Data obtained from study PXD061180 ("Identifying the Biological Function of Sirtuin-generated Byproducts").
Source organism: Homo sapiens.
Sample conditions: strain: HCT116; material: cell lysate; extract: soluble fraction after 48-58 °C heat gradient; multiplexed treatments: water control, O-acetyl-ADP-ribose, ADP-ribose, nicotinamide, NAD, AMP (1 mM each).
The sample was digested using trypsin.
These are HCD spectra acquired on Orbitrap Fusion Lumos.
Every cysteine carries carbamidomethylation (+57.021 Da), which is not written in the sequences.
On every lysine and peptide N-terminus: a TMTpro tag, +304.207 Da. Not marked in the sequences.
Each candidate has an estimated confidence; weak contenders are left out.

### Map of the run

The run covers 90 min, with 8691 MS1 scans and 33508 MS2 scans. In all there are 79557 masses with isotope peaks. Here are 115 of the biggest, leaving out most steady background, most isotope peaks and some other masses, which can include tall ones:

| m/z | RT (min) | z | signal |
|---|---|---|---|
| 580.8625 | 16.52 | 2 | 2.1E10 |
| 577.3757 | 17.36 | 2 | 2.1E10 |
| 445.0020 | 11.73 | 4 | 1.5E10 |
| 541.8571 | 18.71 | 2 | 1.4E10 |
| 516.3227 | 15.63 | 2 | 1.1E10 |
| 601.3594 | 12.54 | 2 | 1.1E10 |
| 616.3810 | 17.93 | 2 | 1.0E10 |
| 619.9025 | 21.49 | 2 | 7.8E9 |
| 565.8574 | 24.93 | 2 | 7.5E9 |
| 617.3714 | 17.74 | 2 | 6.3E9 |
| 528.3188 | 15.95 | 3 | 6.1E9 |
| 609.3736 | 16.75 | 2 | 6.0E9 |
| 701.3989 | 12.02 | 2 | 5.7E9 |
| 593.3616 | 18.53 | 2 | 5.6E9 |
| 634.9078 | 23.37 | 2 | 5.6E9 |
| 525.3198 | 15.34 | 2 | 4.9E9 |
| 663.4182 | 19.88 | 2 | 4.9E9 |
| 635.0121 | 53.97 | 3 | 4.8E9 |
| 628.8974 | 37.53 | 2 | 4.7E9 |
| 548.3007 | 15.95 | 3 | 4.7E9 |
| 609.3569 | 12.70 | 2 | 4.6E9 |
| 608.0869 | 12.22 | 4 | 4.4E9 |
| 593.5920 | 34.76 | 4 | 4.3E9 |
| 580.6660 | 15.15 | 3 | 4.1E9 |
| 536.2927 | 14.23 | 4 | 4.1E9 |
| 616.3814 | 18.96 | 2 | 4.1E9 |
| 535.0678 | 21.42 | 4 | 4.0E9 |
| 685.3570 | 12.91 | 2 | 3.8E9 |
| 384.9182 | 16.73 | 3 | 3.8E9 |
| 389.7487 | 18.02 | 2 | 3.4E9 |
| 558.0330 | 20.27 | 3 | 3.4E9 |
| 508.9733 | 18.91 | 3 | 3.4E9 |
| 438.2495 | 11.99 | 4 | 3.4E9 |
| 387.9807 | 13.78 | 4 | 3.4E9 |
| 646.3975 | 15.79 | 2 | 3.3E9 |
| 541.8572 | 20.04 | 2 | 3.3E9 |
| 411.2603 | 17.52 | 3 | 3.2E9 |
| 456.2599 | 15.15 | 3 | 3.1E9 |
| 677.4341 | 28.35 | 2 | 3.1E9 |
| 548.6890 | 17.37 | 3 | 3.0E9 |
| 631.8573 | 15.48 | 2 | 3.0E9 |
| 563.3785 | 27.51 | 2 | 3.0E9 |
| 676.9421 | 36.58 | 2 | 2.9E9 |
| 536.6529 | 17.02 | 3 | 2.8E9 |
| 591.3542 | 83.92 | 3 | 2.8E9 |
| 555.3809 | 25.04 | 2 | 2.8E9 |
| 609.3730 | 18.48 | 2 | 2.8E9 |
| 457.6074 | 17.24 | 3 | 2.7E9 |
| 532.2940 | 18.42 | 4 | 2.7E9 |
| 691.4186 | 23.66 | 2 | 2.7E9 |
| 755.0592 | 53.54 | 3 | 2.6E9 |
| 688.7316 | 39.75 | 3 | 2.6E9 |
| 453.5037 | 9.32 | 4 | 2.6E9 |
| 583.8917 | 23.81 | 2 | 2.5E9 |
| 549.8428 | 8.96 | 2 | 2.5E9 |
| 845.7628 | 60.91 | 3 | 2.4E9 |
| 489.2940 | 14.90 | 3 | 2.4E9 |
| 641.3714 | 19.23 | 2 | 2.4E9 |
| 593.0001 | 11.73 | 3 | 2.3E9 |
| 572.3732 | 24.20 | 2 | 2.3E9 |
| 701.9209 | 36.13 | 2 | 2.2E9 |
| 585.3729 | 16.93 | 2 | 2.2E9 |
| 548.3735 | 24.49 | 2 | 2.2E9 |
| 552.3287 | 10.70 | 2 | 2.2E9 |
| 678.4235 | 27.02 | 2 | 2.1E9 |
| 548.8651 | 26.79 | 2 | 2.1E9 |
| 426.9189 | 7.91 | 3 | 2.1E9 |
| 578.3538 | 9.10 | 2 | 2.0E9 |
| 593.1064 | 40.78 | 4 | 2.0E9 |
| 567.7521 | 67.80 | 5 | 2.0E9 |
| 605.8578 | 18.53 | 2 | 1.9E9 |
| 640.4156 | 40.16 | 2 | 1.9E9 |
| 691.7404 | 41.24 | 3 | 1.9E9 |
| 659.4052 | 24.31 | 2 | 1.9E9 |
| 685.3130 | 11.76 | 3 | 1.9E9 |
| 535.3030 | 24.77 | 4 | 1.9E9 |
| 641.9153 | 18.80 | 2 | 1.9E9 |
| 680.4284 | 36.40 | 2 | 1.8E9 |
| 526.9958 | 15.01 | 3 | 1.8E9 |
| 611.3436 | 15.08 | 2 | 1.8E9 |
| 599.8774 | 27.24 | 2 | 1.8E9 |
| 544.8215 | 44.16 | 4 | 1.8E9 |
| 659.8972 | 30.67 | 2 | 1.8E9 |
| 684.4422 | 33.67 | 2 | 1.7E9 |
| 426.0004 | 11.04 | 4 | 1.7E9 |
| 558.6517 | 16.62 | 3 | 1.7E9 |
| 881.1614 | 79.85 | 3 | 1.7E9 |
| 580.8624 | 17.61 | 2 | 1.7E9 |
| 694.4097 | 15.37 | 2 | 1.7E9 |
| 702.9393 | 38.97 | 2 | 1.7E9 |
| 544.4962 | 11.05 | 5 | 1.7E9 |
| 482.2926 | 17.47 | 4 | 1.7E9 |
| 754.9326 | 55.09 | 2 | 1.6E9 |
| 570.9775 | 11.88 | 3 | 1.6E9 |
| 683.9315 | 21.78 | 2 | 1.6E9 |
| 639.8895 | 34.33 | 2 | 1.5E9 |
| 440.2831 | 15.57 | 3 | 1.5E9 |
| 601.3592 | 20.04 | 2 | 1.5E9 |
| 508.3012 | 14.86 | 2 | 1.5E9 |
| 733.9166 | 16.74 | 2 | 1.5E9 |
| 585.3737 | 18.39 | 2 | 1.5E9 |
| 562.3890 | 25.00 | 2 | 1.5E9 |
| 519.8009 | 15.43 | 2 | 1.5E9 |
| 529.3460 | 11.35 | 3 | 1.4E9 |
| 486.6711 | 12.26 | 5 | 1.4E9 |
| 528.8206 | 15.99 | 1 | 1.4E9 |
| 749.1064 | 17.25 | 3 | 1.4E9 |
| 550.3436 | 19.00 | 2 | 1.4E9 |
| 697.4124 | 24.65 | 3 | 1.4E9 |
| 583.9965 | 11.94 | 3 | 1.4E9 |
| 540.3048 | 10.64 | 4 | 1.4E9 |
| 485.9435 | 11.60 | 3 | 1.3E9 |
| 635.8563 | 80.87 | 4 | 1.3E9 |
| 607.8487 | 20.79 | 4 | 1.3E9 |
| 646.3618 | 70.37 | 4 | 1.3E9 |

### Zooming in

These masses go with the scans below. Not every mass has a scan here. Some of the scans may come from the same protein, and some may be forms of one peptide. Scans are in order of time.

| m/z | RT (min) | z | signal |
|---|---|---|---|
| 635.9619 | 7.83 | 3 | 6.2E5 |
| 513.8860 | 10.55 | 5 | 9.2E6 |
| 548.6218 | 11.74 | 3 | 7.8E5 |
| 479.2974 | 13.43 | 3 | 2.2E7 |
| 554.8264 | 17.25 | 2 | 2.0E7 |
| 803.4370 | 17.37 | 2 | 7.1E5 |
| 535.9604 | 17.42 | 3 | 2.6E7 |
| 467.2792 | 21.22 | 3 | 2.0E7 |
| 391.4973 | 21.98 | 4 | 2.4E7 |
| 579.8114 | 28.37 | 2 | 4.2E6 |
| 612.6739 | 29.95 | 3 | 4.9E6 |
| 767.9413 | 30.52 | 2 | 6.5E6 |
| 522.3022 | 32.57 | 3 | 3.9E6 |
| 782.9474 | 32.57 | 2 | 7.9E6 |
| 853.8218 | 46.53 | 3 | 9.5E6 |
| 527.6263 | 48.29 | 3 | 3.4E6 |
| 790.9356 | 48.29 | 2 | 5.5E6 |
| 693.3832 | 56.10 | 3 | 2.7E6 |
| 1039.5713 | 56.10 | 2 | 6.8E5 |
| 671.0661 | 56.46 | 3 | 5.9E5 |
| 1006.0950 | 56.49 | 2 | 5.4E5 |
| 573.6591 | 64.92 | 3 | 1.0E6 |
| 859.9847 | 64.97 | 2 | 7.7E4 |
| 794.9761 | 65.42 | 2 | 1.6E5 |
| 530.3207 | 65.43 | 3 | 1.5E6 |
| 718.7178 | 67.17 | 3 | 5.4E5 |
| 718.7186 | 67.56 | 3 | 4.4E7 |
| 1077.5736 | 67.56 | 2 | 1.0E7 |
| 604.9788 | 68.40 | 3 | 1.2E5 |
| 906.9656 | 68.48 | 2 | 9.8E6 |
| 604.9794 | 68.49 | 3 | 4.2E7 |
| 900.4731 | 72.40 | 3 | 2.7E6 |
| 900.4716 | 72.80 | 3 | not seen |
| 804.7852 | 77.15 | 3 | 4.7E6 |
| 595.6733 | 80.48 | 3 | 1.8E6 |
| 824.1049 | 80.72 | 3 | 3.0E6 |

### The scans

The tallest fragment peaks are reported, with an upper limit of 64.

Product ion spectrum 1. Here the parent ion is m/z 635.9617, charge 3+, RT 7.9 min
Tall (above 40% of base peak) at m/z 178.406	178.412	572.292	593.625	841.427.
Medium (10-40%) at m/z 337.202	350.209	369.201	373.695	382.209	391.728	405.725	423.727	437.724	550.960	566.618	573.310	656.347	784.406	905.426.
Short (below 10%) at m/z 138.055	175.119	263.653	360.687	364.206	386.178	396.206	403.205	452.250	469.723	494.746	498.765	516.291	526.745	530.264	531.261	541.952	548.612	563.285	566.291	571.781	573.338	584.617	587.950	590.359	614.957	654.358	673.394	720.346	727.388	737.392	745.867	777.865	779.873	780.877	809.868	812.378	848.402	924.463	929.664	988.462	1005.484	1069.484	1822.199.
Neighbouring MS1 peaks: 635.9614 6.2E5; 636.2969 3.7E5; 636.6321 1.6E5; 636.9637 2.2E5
Leading candidate: no reliable match

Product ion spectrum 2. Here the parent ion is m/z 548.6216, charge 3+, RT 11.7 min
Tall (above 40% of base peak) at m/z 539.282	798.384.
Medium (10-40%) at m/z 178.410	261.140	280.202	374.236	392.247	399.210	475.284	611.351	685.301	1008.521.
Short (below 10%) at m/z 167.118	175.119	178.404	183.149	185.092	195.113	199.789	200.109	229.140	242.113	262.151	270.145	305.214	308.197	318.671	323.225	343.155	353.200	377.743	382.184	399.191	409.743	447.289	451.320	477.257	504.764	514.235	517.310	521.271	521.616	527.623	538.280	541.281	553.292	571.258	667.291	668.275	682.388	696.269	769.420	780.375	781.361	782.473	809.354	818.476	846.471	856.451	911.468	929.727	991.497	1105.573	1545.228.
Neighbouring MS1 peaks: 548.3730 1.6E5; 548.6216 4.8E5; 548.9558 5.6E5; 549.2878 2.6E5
Leading candidate: SM(+15.99)PPIINGDHSR
ID confidence: 99%
Source protein: Phenylalanine--tRNA ligase beta subunit (FARSB, Q9NSD9)
Explained peaks:
ion	m/z
y1+	175.119
y2+	262.151
y3+	399.210
y3++	200.109
y4+	514.235
y5+	571.258
y6+	685.301
y6++	343.155
y7+	798.384
y8+	911.468
y9+	1008.521
y9++	504.764
y10+	1105.573
y10++	553.292
b1+	392.247
b2+	539.282
b5+	846.471
y3-NH3+	382.184
y6-H2O+	667.291
y6-NH3+	668.275
y7-H2O+	780.375
y7-NH3+	781.361
y9-NH3+	991.497
b2-CH4SO+	475.284
b2-H2O+	521.271
b5-CH4SO+	782.473
a5+	818.476
int. PP-CO	167.118
int. PP	195.113
int. PPI	308.197
tag ion	305.214

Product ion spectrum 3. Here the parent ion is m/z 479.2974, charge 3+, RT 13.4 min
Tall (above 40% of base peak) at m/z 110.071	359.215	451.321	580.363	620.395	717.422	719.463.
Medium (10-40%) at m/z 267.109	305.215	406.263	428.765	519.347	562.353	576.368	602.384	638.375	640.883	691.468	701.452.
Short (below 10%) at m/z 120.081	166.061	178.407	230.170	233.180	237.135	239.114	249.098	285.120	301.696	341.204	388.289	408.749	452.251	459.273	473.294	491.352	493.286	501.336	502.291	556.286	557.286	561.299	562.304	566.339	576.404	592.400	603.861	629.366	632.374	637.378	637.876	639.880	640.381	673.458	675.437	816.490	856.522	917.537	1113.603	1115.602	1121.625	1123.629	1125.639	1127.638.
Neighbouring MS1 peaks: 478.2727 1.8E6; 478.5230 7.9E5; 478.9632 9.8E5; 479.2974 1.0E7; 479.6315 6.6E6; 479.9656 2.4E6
Leading candidate: TLTVHEK
ID confidence: 99%
Source protein: WD40 repeat-containing protein SMU1 (SMU1, Q2TAY7)
Explained peaks:
ion	m/z
y1+	451.321
y2+	580.363
y3+	717.422
y3++	359.215
y4+	816.490
y4++	408.749
y5+	917.537
y5++	459.273
b1+	406.263
b2+	519.347
b3+	620.395
b4+	719.463
b5+	856.522
b5++	428.765
b6++	493.286
y2-H2O+	562.353
b2-H2O+	501.336
b3-H2O+	602.384
b4-H2O+	701.452
a2+	491.352
a3+	592.400
a4+	691.468
precursor-H2O+++	473.294
int. VH	237.135
int. HE-CO	239.114
int. HE-H2O	249.098
int. HE	267.109
immonium H	110.071
tag ion	305.215

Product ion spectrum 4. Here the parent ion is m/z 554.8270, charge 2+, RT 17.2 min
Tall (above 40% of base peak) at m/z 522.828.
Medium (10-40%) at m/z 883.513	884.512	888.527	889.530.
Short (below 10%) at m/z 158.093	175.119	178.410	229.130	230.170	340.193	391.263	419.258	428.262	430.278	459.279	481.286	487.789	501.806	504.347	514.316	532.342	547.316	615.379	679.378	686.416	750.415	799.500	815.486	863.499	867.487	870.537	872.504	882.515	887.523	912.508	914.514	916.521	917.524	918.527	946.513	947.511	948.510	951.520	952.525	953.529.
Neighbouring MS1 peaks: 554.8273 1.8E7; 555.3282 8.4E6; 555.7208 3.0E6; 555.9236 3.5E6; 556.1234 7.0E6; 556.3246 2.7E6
Leading candidate: NLM(+15.99)ALAR
ID confidence: 90%
Source protein: Synaptic vesicle membrane protein VAT-1 homolog (VAT1, Q99536)
Explained peaks:
ion	m/z
y1+	175.119
y4+	430.278
b1+	419.258
b2+	532.342
b3+	679.378
b4+	750.415
b5+	863.499
y1-NH3+	158.093
y2-NH3+	229.130
b3-CH4SO+	615.379
b4-CH4SO+	686.416
b5-CH4SO+	799.500
b6-CH4SO+	870.537
b6-H2O+	916.521
a1+	391.263
a2+	504.347
precursor-CH4SO++	522.828
b6-H2O+ isotope	917.524
b6-H2O+ 2nd isotope	918.527

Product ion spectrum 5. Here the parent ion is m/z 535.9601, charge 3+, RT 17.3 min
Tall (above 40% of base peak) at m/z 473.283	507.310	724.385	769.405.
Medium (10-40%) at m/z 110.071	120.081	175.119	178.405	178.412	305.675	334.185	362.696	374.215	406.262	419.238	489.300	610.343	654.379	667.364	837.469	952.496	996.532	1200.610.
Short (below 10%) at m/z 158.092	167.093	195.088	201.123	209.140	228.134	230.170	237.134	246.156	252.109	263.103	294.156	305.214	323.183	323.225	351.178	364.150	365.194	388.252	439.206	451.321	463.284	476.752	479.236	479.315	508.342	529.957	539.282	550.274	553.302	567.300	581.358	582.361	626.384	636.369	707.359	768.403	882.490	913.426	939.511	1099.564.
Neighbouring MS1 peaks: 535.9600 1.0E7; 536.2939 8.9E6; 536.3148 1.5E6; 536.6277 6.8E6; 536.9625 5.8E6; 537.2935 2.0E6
Leading candidate: TTFDLGGHVQAR
ID confidence: 99%
Source protein: Small COPII coat GTPase SAR1B (SAR1B, Q9Y6B6)
Explained peaks:
ion	m/z
y1+	175.119
y2+	246.156
y3+	374.215
y4+	473.283
y5+	610.343
y5++	305.675
y6+	667.364
y6++	334.185
y7+	724.385
y7++	362.696
y8+	837.469
y8++	419.238
y9+	952.496
y9++	476.752
y10+	1099.564
y11+	1200.610
b1+	406.262
b2+	507.310
b3+	654.379
b4+	769.405
b5+	882.490
b6+	939.511
b7+	996.532
b8++	567.300
y1-NH3+	158.092
y7-NH3+	707.359
b2-H2O+	489.300
b3-H2O+	636.369
a2+	479.315
a3+	626.384
precursor-H2O+++	529.957
int. GH-CO	167.093
int. GH	195.088
int. HV-CO	209.140
int. VQ	228.134
int. HV	237.134
int. GGH	252.109
int. FD	263.103
int. GHV	294.156
int. GGHV	351.178
int. TFD	364.150
int. HVQ	365.194
immonium H	110.071
immonium F	120.081
tag ion	305.214

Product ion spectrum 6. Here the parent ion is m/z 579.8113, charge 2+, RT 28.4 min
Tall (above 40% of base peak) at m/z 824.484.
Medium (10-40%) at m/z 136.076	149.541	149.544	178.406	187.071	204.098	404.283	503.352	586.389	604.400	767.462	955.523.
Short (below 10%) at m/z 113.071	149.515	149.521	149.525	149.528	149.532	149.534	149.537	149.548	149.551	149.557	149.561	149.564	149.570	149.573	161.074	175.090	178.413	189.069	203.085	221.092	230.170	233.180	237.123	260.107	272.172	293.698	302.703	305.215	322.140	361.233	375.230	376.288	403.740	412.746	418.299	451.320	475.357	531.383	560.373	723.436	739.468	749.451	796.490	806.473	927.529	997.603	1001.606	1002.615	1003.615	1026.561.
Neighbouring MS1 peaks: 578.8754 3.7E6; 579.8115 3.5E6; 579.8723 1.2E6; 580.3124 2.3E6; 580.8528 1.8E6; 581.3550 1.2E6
Leading candidate: VVTYGMAN
ID confidence: 99%
Source protein: Synaptic vesicle membrane protein VAT-1 homolog (VAT1, Q99536)
Explained peaks:
ion	m/z
y2+	204.098
b1+	404.283
b2+	503.352
b3+	604.400
b4+	767.462
b5+	824.484
b6+	955.523
b7+	1026.561
y2-NH3+	187.071
b3-H2O+	586.389
b4-H2O+	749.451
b5-H2O+	806.473
a1+	376.288
a2+	475.357
a4+	739.468
a5+	796.490
a6+	927.529
int. GM-CO	161.074
int. MA-CO	175.090
int. GM	189.069
int. MA	203.085
int. YG	221.092
int. GMA	260.107
int. TYG	322.140
immonium Y	136.076
tag ion	305.215

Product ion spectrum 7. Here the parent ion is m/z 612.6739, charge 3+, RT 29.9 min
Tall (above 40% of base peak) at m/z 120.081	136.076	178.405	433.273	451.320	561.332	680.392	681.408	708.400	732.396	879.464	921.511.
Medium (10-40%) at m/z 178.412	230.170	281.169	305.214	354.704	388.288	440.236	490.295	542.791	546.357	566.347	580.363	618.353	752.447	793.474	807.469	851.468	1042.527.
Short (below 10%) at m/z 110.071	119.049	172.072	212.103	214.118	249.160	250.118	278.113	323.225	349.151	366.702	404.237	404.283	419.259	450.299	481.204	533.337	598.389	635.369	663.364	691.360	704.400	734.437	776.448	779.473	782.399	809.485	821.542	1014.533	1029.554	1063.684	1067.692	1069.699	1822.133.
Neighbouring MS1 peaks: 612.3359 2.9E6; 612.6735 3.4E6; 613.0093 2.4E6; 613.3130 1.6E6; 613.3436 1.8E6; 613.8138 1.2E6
Leading candidate: QQFVNYATEK
ID confidence: 99%
Source protein: Mitofusin-1 (MFN1, Q8IWA4)
Explained peaks:
ion	m/z
y1+	451.320
y2+	580.363
y3+	681.408
y4+	752.447
y6+	1029.554
b1+	433.273
b2+	561.332
b3+	708.400
b4+	807.469
b5+	921.511
y4-H2O+	734.437
a2+	533.337
a4+	779.473
int. VN	214.118
int. NY-CO	250.118
int. NY	278.113
int. NYA	349.151
immonium F	120.081
immonium Y	136.076
tag ion	305.214

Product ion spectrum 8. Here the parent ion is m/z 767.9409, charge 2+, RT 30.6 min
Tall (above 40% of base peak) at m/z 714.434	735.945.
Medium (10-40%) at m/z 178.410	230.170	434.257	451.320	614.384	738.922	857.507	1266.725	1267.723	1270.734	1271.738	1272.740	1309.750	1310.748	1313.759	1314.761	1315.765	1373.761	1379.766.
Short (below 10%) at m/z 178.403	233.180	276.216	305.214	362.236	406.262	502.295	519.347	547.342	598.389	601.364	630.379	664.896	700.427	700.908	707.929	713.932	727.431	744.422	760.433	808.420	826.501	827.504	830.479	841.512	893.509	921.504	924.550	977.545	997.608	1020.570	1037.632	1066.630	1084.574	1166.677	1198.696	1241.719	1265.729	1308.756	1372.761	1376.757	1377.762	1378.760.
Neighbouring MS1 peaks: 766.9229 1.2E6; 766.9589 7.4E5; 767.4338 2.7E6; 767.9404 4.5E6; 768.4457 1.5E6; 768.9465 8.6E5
Leading candidate: ELM(+15.99)NIYK
ID confidence: 85%
Source protein: Phenylalanine--tRNA ligase beta subunit (FARSB, Q9NSD9)
Explained peaks:
ion	m/z
y1+	451.320
y2+	614.384
y4+	841.512
b1+	434.257
b2+	547.342
b4+	808.420
b5+	921.504
b6+	1084.574
y5-CH4SO+	924.550
y6-CH4SO+	1037.632
b3-CH4SO+	630.379
b4-CH4SO+	744.422
b5-CH4SO+	857.507
b6-CH4SO+	1020.570
a1+	406.262
a2+	519.347
a5+	893.509
precursor-CH4SO++	735.945
tag ion	305.214

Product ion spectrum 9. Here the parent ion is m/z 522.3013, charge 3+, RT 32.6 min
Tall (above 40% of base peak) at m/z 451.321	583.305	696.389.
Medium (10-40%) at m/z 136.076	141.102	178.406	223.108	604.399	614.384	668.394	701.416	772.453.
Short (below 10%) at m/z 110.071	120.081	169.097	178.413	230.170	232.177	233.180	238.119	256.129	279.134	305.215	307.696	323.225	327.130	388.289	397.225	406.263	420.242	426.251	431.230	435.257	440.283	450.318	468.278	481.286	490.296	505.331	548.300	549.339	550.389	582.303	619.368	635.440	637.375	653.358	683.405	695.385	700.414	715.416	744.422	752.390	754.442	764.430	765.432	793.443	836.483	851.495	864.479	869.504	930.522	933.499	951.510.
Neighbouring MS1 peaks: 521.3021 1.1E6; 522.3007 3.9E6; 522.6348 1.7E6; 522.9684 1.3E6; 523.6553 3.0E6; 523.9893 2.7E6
Leading candidate: YDLPASYK
ID confidence: 99%
Source protein: rRNA N(6)-adenosine-methyltransferase METTL5 (METTL5, Q9NRN9)
Explained peaks:
ion	m/z
y1+	451.321
y2+	614.384
y2++	307.696
y3+	701.416
y4+	772.453
y5+	869.504
y5++	435.257
b1+	468.278
b2+	583.305
b3+	696.389
b4+	793.443
b5+	864.479
b6+	951.510
y3-H2O+	683.405
y4-H2O+	754.442
y5-H2O+	851.495
y5-H2O++	426.251
b6-H2O+	933.499
a1+	440.283
a3+	668.394
a5+	836.483
int. PA-CO	141.102
int. PA	169.097
int. PAS-H2O	238.119
int. PAS	256.129
immonium Y	136.076
tag ion	305.215

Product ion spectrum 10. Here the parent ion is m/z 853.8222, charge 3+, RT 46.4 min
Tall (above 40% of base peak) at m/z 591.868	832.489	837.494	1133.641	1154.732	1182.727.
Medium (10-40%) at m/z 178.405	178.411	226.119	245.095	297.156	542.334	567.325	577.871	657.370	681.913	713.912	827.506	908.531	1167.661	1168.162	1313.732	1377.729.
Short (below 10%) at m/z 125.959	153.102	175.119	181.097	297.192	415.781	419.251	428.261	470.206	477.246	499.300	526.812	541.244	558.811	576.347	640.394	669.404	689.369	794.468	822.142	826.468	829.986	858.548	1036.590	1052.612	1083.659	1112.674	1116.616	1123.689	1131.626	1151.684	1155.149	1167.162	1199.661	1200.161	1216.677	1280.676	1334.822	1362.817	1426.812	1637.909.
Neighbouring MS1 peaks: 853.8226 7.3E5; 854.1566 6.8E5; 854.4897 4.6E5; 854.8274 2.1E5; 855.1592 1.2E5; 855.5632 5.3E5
Leading candidate: AAGR(+28.03)GIPAGVPM(+15.99)PQAPAGLAGPVR
ID confidence: 80%
Source protein: Small nuclear ribonucleoprotein-associated proteins B and B' (SNRPB, P14678), if the peptide is right
Explained peaks:
ion	m/z
y1+	175.119
y4+	428.261
y5+	499.300
y7+	669.404
y9+	837.494
y9++	419.251
y10+	908.531
y11+	1036.590
y12+	1133.641
y12++	567.325
y13+	1280.676
y14+	1377.729
y14++	689.369
b6+	858.548
b9+	1083.659
b9++	542.334
b10+	1182.727
b10++	591.868
b11++	640.394
b12+	1426.812
b12++	713.912
b14++	826.468
y12-NH3+	1116.616
y12-NH3++	558.811
y13-CH4SO+	1216.677
y14-CH4SO+	1313.732
y14-CH4SO++	657.370
y18-CH4SO+	1637.909
b12-CH4SO+	1362.817
a10+	1154.732
precursor-CH4SO+++	832.489
int. PQ	226.119
int. PM(+15.99)	245.095
int. PQA	297.156
int. PM(+15.99)PQ	470.206
int. PM(+15.99)PQA	541.244

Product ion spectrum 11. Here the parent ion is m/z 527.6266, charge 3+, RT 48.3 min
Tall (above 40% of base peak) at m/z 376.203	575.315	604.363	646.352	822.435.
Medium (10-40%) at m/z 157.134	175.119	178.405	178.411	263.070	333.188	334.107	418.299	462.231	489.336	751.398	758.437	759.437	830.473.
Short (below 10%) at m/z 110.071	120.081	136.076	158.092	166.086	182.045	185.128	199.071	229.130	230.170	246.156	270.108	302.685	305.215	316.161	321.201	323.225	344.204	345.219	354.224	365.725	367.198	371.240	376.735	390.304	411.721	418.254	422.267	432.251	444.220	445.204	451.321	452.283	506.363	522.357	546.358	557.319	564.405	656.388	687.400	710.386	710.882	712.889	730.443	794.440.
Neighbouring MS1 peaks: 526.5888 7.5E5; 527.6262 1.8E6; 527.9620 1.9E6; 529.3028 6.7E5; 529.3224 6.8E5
Leading candidate: LADM(+15.99)ALALESAR
ID confidence: 99%
Source protein: Short-chain specific acyl-CoA dehydrogenase, mitochondrial (ACADS, P16219)
Explained peaks:
ion	m/z
y1+	175.119
y2+	246.156
y3+	333.188
y4+	462.231
y5+	575.315
y6+	646.352
y7+	759.437
y8+	830.473
b1+	418.299
b2+	489.336
b3+	604.363
b4+	751.398
b5+	822.435
y1-NH3+	158.092
y2-NH3+	229.130
y3-NH3+	316.161
y4-H2O+	444.220
y4-NH3+	445.204
b4-CH4SO+	687.400
b5-CH4SO+	758.437
a1+	390.304
a5+	794.440
int. AL-CO	157.134
int. AL	185.128
int. DM(+15.99)	263.070
int. ADM(+15.99)	334.107
tag ion	305.215

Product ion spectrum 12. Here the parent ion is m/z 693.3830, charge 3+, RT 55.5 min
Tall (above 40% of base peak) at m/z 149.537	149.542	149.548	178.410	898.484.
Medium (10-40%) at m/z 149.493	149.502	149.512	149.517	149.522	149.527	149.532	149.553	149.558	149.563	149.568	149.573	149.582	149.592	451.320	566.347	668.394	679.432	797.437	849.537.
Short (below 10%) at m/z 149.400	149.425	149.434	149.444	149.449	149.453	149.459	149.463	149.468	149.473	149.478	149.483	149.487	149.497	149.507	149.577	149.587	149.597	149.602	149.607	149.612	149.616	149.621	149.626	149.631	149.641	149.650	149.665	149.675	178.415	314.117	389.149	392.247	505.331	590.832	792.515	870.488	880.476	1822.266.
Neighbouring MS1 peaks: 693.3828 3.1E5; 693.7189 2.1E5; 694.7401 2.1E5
Leading candidate: SIYETPSM(+15.99)GLLDK
ID confidence: 98%
Source protein: Eukaryotic translation initiation factor 3 subunit B (EIF3B, P55884)
Explained peaks:
ion	m/z
y1+	451.320
y2+	566.347
y3+	679.432
y4+	792.515
y5+	849.537
y8++	590.832
b1+	392.247
b2+	505.331
b3+	668.394
b4+	797.437
b5+	898.484
b5-H2O+	880.476
a5+	870.488

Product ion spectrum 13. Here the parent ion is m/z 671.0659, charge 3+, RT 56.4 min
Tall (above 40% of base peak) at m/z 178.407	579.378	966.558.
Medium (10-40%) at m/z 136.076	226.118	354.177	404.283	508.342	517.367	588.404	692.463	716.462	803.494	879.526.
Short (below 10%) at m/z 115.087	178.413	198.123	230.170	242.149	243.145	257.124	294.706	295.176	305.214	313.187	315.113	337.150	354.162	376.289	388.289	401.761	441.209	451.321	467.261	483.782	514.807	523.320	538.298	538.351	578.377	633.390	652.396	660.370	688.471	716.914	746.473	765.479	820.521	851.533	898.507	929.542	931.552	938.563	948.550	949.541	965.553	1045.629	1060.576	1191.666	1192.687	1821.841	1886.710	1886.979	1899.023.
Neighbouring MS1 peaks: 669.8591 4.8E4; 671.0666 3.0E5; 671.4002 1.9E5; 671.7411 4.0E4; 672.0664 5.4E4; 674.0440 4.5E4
Leading candidate: VLAQYSPQQLAGK
ID confidence: 99%
Source protein: Hydroxymethylglutaryl-CoA synthase, cytoplasmic (HMGCS1, Q01581)
Explained peaks:
ion	m/z
y1+	451.321
y2+	508.342
y3+	579.378
y4+	692.463
y5+	820.521
y7+	1045.629
y7++	523.320
b1+	404.283
b2+	517.367
b3+	588.404
b4+	716.462
b5+	879.526
b6+	966.558
b8+	1191.666
y5-NH3+	803.494
y6-NH3+	931.552
y7-NH3++	514.807
b6-H2O+	948.550
a1+	376.289
a4+	688.471
a5+	851.533
a6+	938.563
int. PQ-CO	198.123
int. PQ	226.118
int. QL	242.149
int. QQ	257.124
int. LAQ	313.187
int. PQQ	354.177
int. SPQQ	441.209
int. PQQL	467.261
int. PQQLA	538.298
immonium Y	136.076
tag ion	305.214

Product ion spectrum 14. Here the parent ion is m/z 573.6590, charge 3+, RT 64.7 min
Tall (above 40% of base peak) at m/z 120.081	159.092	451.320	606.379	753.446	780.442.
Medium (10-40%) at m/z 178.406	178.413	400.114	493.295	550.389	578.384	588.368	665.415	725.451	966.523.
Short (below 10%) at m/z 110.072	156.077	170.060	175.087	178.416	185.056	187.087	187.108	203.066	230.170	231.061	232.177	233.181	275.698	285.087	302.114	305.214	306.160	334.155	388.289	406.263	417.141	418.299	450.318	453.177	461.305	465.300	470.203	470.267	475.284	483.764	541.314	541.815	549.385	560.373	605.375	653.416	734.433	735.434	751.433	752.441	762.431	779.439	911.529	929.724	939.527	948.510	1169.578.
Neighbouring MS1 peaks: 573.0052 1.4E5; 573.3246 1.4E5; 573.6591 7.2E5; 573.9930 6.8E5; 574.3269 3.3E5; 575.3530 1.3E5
Leading candidate: TSIFWN(+0.98)DVK
ID confidence: 99%
Source protein: Eukaryotic translation initiation factor 3 subunit B (EIF3B, P55884)
Explained peaks:
ion	m/z
y1+	451.320
y2+	550.389
y2++	275.698
y3+	665.415
y4+	780.442
y5+	966.523
y5++	483.764
b1+	406.263
b2+	493.295
b3+	606.379
b4+	753.446
b5+	939.527
b7+	1169.578
y4-H2O+	762.431
y5-H2O+	948.510
b2-H2O+	475.284
b3-H2O+	588.368
b4-H2O+	735.434
a2+	465.300
a3+	578.384
a4+	725.451
a5+	911.529
int. N(+0.98)D-CO	203.066
int. N(+0.98)D	231.061
int. WN(+0.98)	302.114
int. FW-CO	306.160
int. FW	334.155
int. WN(+0.98)D	417.141
immonium F	120.081
immonium W	159.092
tag ion	305.214

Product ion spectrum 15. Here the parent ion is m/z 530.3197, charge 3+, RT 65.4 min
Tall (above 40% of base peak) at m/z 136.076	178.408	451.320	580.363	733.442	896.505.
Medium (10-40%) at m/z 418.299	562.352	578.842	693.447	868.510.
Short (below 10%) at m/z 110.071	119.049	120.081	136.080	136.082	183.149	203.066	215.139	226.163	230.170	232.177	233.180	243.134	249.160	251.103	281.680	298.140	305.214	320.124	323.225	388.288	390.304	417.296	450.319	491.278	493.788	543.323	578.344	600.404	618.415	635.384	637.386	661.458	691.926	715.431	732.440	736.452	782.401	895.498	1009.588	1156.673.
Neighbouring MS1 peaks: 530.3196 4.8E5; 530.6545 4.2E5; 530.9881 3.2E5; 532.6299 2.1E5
Leading candidate: LLSDYIEK
ID confidence: 99%
Source protein: Cerebral cavernous malformations 2 protein (CCM2, Q9BSQ5)
Explained peaks:
ion	m/z
y1+	451.320
y1++	226.163
y2+	580.363
y3+	693.447
b1+	418.299
b3+	618.415
b4+	733.442
b5+	896.505
b6+	1009.588
y2-H2O+	562.352
y2-H2O++	281.680
b3-H2O+	600.404
b4-H2O+	715.431
a1+	390.304
a5+	868.510
int. SD	203.066
int. IE-CO	215.139
int. IE	243.134
immonium Y	136.076
tag ion	305.214

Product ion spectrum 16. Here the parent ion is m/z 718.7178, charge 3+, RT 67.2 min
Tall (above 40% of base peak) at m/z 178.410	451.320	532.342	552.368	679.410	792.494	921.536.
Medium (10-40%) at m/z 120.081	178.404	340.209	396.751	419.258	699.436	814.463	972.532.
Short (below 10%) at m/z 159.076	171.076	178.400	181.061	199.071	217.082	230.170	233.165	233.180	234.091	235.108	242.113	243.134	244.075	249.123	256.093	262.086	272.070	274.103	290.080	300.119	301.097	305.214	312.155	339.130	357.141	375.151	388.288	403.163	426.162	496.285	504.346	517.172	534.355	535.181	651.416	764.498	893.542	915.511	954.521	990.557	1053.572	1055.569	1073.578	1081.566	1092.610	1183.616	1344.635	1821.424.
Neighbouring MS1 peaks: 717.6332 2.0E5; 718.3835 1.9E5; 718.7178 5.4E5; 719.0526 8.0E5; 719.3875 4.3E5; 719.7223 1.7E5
Leading candidate: NIFIECTGTDFTK
ID confidence: 99%
Source protein: Phenylalanine--tRNA ligase beta subunit (FARSB, Q9NSD9)
Explained peaks:
ion	m/z
y1+	451.320
y2+	552.368
y3+	699.436
y4+	814.463
y5+	915.511
y6+	972.532
y7+	1073.578
b1+	419.258
b2+	532.342
b3+	679.410
b4+	792.494
b5+	921.536
b6+	1081.566
y2-H2O+	534.355
y6-H2O+	954.521
y7-H2O+	1055.569
y9-H2O+	1344.635
a2+	504.346
a3+	651.416
a4+	764.498
a5+	893.542
a6+	1053.572
int. TG	159.076
int. TD-H2O	199.071
int. TD	217.082
int. CT-CO	234.091
int. IE	243.134
int. CT-H2O	244.075
int. FT	249.123
int. GTD-H2O	256.093
int. CT	262.086
int. EC-H2O	272.070
int. GTD	274.103
int. EC	290.080
int. TGTD	375.151
int. IEC	403.163
immonium F	120.081
tag ion	305.214

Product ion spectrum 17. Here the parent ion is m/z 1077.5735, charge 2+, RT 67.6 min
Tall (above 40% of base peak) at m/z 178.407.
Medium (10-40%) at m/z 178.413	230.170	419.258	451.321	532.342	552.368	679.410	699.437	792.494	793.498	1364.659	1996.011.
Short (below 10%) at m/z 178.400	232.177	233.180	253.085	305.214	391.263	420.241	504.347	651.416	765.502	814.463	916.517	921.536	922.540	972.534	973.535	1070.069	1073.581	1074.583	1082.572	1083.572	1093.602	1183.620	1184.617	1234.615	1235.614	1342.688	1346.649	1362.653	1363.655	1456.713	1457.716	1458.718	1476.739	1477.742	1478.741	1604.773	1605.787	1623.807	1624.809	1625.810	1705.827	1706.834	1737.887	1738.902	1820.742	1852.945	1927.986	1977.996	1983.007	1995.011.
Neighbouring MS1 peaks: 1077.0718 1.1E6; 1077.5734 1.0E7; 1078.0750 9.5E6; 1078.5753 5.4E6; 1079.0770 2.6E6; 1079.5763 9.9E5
Same neutral mass as scan 16, in a different charge state and at about the same time. Shared peaks include scan 16's b4+, b5+, y1+, y2+, y3+, y4+, y6+ and y7+.
Leading candidate: NIFIECTGTDFTK
ID confidence: 99%
Source protein: Phenylalanine--tRNA ligase beta subunit (FARSB, Q9NSD9)
Explained peaks:
ion	m/z
y1+	451.321
y2+	552.368
y3+	699.437
y4+	814.463
y6+	972.534
y7+	1073.581
y9+	1362.653
b1+	419.258
b2+	532.342
b3+	679.410
b4+	792.494
b5+	921.536
y10-H2O+	1457.716
y10-NH3+	1458.718
y11-NH3+	1605.787
a1+	391.263
a2+	504.347
a3+	651.416
tag ion	305.214
b5+ isotope	922.540
y7+ isotope	1074.583

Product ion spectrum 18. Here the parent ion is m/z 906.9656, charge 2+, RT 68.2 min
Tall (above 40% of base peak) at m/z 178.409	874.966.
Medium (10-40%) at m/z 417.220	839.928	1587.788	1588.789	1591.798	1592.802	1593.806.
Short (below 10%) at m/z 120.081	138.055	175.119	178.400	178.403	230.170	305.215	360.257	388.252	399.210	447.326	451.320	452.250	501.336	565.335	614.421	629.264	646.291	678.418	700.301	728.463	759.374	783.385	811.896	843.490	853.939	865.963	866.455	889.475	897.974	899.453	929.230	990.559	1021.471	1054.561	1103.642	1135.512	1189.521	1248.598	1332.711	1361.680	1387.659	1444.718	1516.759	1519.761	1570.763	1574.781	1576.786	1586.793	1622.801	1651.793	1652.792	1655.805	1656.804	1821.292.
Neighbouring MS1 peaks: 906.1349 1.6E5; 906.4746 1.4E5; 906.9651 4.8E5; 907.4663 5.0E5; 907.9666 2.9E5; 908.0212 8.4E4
Leading candidate: M(+15.99)LLNDFLNDQNR
ID confidence: 99%
Source protein: Hydroxymethylglutaryl-CoA synthase, cytoplasmic (HMGCS1, Q01581)
Explained peaks:
ion	m/z
y1+	175.119
y3+	417.220
y5+	646.291
y6+	759.374
y8+	1021.471
y9+	1135.512
y10+	1248.598
y11+	1361.680
b1+	452.250
b2+	565.335
b3+	678.418
b6+	1054.561
y3-H2O+	399.210
y5-NH3+	629.264
b2-CH4SO+	501.336
b3-CH4SO+	614.421
b4-CH4SO+	728.463
b5-CH4SO+	843.490
b5-H2O+	889.475
b6-CH4SO+	990.559
b7-CH4SO+	1103.642
b9-CH4SO+	1332.711
precursor-CH4SO++	874.966
immonium F	120.081
tag ion	305.215

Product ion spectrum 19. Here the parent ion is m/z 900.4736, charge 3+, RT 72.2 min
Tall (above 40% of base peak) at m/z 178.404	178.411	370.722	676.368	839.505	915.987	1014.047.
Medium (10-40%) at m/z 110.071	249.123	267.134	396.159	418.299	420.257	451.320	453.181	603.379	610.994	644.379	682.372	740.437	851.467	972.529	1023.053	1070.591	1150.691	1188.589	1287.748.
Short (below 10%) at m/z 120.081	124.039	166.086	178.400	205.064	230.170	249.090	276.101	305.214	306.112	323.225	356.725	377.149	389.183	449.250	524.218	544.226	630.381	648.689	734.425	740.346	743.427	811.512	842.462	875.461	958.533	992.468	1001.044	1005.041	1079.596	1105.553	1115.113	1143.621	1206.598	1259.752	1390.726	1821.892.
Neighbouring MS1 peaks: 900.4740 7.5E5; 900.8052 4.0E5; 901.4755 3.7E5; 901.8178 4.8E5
Leading candidate: LGQHVPTLHPTSEELTIAGM(+15.99)TF
ID confidence: 99%
Source protein: Small COPII coat GTPase SAR1B (SAR1B, Q9Y6B6) (or a close relative)
Explained peaks:
ion	m/z
y1+	166.086
y2+	267.134
b1+	418.299
b3+	603.379
b4+	740.437
b4++	370.722
b5+	839.505
b5++	420.257
b8+	1150.691
b9+	1287.748
b9++	644.379
b11++	743.427
b13++	851.467
b14++	915.987
b15++	972.529
b16++	1023.053
b17++	1079.596
b18++	1115.113
b19++	1143.621
y2-H2O+	249.123
y3-H2O+	396.159
y4-H2O+	453.181
y5-H2O+	524.218
b11-H2O++	734.425
b13-H2O++	842.462
b16-H2O++	1014.047
b17-H2O++	1070.591
a5+	811.512
a9+	1259.752
int. GM(+15.99)	205.064
int. M(+15.99)T	249.090
int. AGM(+15.99)	276.101
int. GM(+15.99)T	306.112
int. AGM(+15.99)T	377.149
int. IAGM(+15.99)	389.183
int. PTLH	449.250
int. PTSEE	544.226
immonium H	110.071
immonium F	120.081
tag ion	305.214

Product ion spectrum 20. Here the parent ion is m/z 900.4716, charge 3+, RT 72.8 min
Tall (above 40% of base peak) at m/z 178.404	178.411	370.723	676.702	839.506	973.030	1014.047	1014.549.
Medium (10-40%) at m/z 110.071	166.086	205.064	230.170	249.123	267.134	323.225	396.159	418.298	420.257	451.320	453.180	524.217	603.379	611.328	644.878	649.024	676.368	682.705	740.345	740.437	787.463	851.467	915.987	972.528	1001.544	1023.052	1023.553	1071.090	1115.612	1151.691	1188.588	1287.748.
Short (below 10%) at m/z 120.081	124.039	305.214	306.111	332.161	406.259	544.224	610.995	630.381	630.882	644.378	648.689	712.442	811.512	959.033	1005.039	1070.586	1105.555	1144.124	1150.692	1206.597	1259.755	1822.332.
Same precursor as scan 19. The peaks in common include that scan's b9+, b9++, b13++, b14++, b15++, b16++, y1+ and y2+.
Leading candidate: LGQHVPTLHPTSEELTIAGM(+15.99)TF
ID confidence: 99%
Source protein: Small COPII coat GTPase SAR1B (SAR1B, Q9Y6B6) (or a close relative)
Explained peaks:
ion	m/z
y1+	166.086
y2+	267.134
b1+	418.298
b3+	603.379
b4+	740.437
b4++	370.723
b5+	839.506
b5++	420.257
b8+	1150.692
b9+	1287.748
b9++	644.378
b13++	851.467
b14++	915.987
b15++	972.528
b16++	1023.052
y2-H2O+	249.123
y3-H2O+	396.159
y4-H2O+	453.180
y5-H2O+	524.217
b16-H2O++	1014.047
b17-H2O++	1070.586
b17-NH3++	1071.090
a4+	712.442
a5+	811.512
a9+	1259.755
int. GM(+15.99)	205.064
int. GM(+15.99)T	306.111
int. PTSEE	544.224
immonium H	110.071
immonium F	120.081
tag ion	305.214
b9++ isotope	644.878
b15++ isotope	973.030
b16-H2O++ isotope	1014.549
b16++ isotope	1023.553
b8+ isotope	1151.691

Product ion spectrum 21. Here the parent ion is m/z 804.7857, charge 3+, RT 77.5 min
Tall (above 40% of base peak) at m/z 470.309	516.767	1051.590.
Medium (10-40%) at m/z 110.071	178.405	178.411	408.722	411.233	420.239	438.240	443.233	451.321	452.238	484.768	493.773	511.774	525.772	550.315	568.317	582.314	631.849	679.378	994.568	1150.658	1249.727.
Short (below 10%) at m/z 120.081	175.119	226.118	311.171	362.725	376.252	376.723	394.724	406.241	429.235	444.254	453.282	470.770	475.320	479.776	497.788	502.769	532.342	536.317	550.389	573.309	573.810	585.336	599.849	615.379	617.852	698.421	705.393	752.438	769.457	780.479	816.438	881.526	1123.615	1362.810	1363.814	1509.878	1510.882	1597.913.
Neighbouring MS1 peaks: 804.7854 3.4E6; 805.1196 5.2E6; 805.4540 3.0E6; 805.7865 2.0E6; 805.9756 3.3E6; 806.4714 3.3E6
Leading candidate: AVGM(+15.99)HSFLVVGPQALDPVVR
ID confidence: 99%
Source protein: Haloacid dehalogenase-like hydrolase domain-containing protein 3 (HDHD3, Q9BSH5)
Explained peaks:
ion	m/z
y1+	175.119
y4+	470.309
y5+	585.336
y6+	698.421
y7+	769.457
y9+	994.568
y9++	497.788
y10+	1051.590
y11+	1150.658
y12+	1249.727
y13+	1362.810
y14+	1509.878
b1+	376.252
b2+	475.320
b3+	532.342
b4+	679.378
b5+	816.438
b5++	408.722
b6++	452.238
b7++	525.772
b8++	582.314
b9++	631.849
y4-NH3+	453.282
y7-NH3+	752.438
y7-NH3++	376.723
b4-CH4SO+	615.379
b6-H2O++	443.233
b7-H2O++	516.767
b8-H2O++	573.309
int. PQ	226.118
immonium H	110.071
immonium F	120.081
b8-H2O++ isotope	573.810
y13+ isotope	1363.814
y14+ isotope	1510.882

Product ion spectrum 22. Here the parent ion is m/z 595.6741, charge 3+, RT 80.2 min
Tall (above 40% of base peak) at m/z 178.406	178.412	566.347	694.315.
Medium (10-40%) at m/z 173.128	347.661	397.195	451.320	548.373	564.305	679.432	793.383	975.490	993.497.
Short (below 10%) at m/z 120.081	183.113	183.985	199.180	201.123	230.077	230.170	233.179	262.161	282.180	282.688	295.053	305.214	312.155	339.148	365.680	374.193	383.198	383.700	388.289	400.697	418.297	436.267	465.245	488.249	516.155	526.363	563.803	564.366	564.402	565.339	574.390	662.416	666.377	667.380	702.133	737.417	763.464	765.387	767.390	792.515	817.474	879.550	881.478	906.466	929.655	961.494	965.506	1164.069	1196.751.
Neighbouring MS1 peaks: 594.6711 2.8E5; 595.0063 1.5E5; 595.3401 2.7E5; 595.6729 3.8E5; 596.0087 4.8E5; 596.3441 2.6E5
Leading candidate: CNDVLSLLDK
ID confidence: 99%
Source protein: 14-3-3 protein eta (YWHAH, Q04917)
Explained peaks:
ion	m/z
y1+	451.320
y2+	566.347
y3+	679.432
y4+	792.515
y5+	879.550
b1+	465.245
b3+	694.315
b4+	793.383
b5+	906.466
b6+	993.497
b6-H2O+	975.490
a4+	765.387
a6+	965.506
int. LS-CO	173.128
int. LS-H2O	183.113
int. LS	201.123
int. ND	230.077
tag ion	305.214

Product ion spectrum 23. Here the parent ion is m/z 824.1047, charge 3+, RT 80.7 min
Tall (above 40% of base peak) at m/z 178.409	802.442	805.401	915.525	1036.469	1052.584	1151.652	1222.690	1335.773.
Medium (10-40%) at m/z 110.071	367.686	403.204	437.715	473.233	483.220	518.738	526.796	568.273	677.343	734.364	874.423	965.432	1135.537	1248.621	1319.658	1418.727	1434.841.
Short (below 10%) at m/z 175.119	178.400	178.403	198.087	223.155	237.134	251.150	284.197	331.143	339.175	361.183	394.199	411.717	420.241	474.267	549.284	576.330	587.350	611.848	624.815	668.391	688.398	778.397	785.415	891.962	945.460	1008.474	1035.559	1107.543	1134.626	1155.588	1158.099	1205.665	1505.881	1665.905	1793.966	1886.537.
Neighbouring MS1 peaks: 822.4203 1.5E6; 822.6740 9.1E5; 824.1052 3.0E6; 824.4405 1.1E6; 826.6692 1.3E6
Leading candidate: DEQGACAVLAVHLNTLLGER
ID confidence: 99%
Source protein: Macrophage-capping protein (CAPG, P40121)
Explained peaks:
ion	m/z
y1+	175.119
y3+	361.183
y4+	474.267
y5+	587.350
y6+	688.398
y7+	802.442
y8+	915.525
y9+	1052.584
y9++	526.796
y10+	1151.652
y10++	576.330
y11+	1222.690
y11++	611.848
y12+	1335.773
y12++	668.391
y13+	1434.841
y14+	1505.881
y15+	1665.905
y17+	1793.966
b1+	420.241
b2+	549.284
b3+	677.343
b4+	734.364
b5+	805.401
b6+	965.432
b7+	1036.469
b8+	1135.537
b9+	1248.621
b10+	1319.658
b11+	1418.727
b12++	778.397
b14++	891.962
y7-NH3+	785.415
y9-NH3+	1035.559
y10-NH3+	1134.626
y11-NH3+	1205.665
a7+	1008.474
a8+	1107.543
int. HL-CO	223.155
int. VH	237.134
int. HL	251.150
int. AVL	284.197
int. CAV	331.143
immonium H	110.071

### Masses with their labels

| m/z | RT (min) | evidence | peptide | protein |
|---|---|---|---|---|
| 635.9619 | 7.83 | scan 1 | unknown | - |
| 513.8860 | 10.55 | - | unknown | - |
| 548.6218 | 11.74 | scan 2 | SM(+15.99)PPIINGDHSR | FARSB |
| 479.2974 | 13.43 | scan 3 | TLTVHEK | SMU1 |
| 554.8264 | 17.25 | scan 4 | NLM(+15.99)ALAR | VAT1 |
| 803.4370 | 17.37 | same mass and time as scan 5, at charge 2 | TTFDLGGHVQAR | SAR1B |
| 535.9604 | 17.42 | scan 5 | TTFDLGGHVQAR | SAR1B |
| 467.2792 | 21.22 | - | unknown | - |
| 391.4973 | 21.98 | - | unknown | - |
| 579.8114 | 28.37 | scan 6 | VVTYGMAN | VAT1 |
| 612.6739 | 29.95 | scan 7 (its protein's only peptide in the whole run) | QQFVNYATEK | MFN1 (rests on one peptide) |
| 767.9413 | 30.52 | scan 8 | ELM(+15.99)NIYK | FARSB |
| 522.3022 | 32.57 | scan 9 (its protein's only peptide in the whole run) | YDLPASYK | METTL5 (rests on one peptide) |
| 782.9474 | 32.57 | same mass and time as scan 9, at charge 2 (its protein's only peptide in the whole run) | YDLPASYK | METTL5 (rests on one peptide) |
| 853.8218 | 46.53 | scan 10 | AAGR(+28.03)GIPAGVPM(+15.99)PQAPAGLAGPVR (uncertain) | SNRPB, if the peptide is right |
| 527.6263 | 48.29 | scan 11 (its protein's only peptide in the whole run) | LADM(+15.99)ALALESAR | ACADS (rests on one peptide) |
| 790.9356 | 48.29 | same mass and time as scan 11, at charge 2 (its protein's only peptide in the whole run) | LADM(+15.99)ALALESAR | ACADS (rests on one peptide) |
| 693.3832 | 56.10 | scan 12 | SIYETPSM(+15.99)GLLDK | EIF3B |
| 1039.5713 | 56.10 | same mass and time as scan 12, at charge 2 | SIYETPSM(+15.99)GLLDK | EIF3B |
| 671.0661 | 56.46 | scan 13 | VLAQYSPQQLAGK | HMGCS1 |
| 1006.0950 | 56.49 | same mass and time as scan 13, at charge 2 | VLAQYSPQQLAGK | HMGCS1 |
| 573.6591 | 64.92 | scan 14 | TSIFWN(+0.98)DVK | EIF3B |
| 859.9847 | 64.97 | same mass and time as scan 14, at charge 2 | TSIFWN(+0.98)DVK | EIF3B |
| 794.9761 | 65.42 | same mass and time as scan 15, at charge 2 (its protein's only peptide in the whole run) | LLSDYIEK | CCM2 (rests on one peptide) |
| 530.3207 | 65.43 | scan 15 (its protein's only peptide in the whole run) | LLSDYIEK | CCM2 (rests on one peptide) |
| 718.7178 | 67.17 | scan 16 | NIFIECTGTDFTK | FARSB |
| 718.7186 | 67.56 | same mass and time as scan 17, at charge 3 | NIFIECTGTDFTK | FARSB |
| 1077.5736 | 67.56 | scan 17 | NIFIECTGTDFTK | FARSB |
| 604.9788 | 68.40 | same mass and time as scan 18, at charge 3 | M(+15.99)LLNDFLNDQNR | HMGCS1 |
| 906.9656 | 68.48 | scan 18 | M(+15.99)LLNDFLNDQNR | HMGCS1 |
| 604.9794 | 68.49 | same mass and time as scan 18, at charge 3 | M(+15.99)LLNDFLNDQNR | HMGCS1 |
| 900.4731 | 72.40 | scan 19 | LGQHVPTLHPTSEELTIAGM(+15.99)TF | SAR1B (or a close relative) |
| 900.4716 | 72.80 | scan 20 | LGQHVPTLHPTSEELTIAGM(+15.99)TF | SAR1B (or a close relative) |
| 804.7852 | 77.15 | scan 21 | AVGM(+15.99)HSFLVVGPQALDPVVR | HDHD3 |
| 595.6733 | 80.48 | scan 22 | CNDVLSLLDK | YWHAH |
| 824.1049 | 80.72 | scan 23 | DEQGACAVLAVHLNTLLGER | CAPG |

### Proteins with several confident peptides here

- Scans 2, 8, 16 and 17: 3 peptides of Phenylalanine--tRNA ligase beta subunit (FARSB, Q9NSD9). These scans cover residues 196-202, 232-243 and 250-262 of its 589 residues.
- Scans 4 and 6: 2 peptides of Synaptic vesicle membrane protein VAT-1 homolog (VAT1, Q99536). These scans cover residues 282-289 and 297-303 of its 393 residues.
- Scans 5, 19 and 20: 2 peptides of Small COPII coat GTPase SAR1B (SAR1B, Q9Y6B6). These scans cover residues 50-83 of its 198 residues. 1 of the peptides could also come from a close relative.
- Scans 12 and 14: 2 peptides of Eukaryotic translation initiation factor 3 subunit B (EIF3B, P55884). These scans cover residues 316-324 and 447-459 of its 814 residues.
- Scans 13 and 18: 2 peptides of Hydroxymethylglutaryl-CoA synthase, cytoplasmic (HMGCS1, Q01581). These scans cover residues 278-289 and 356-368 of its 520 residues.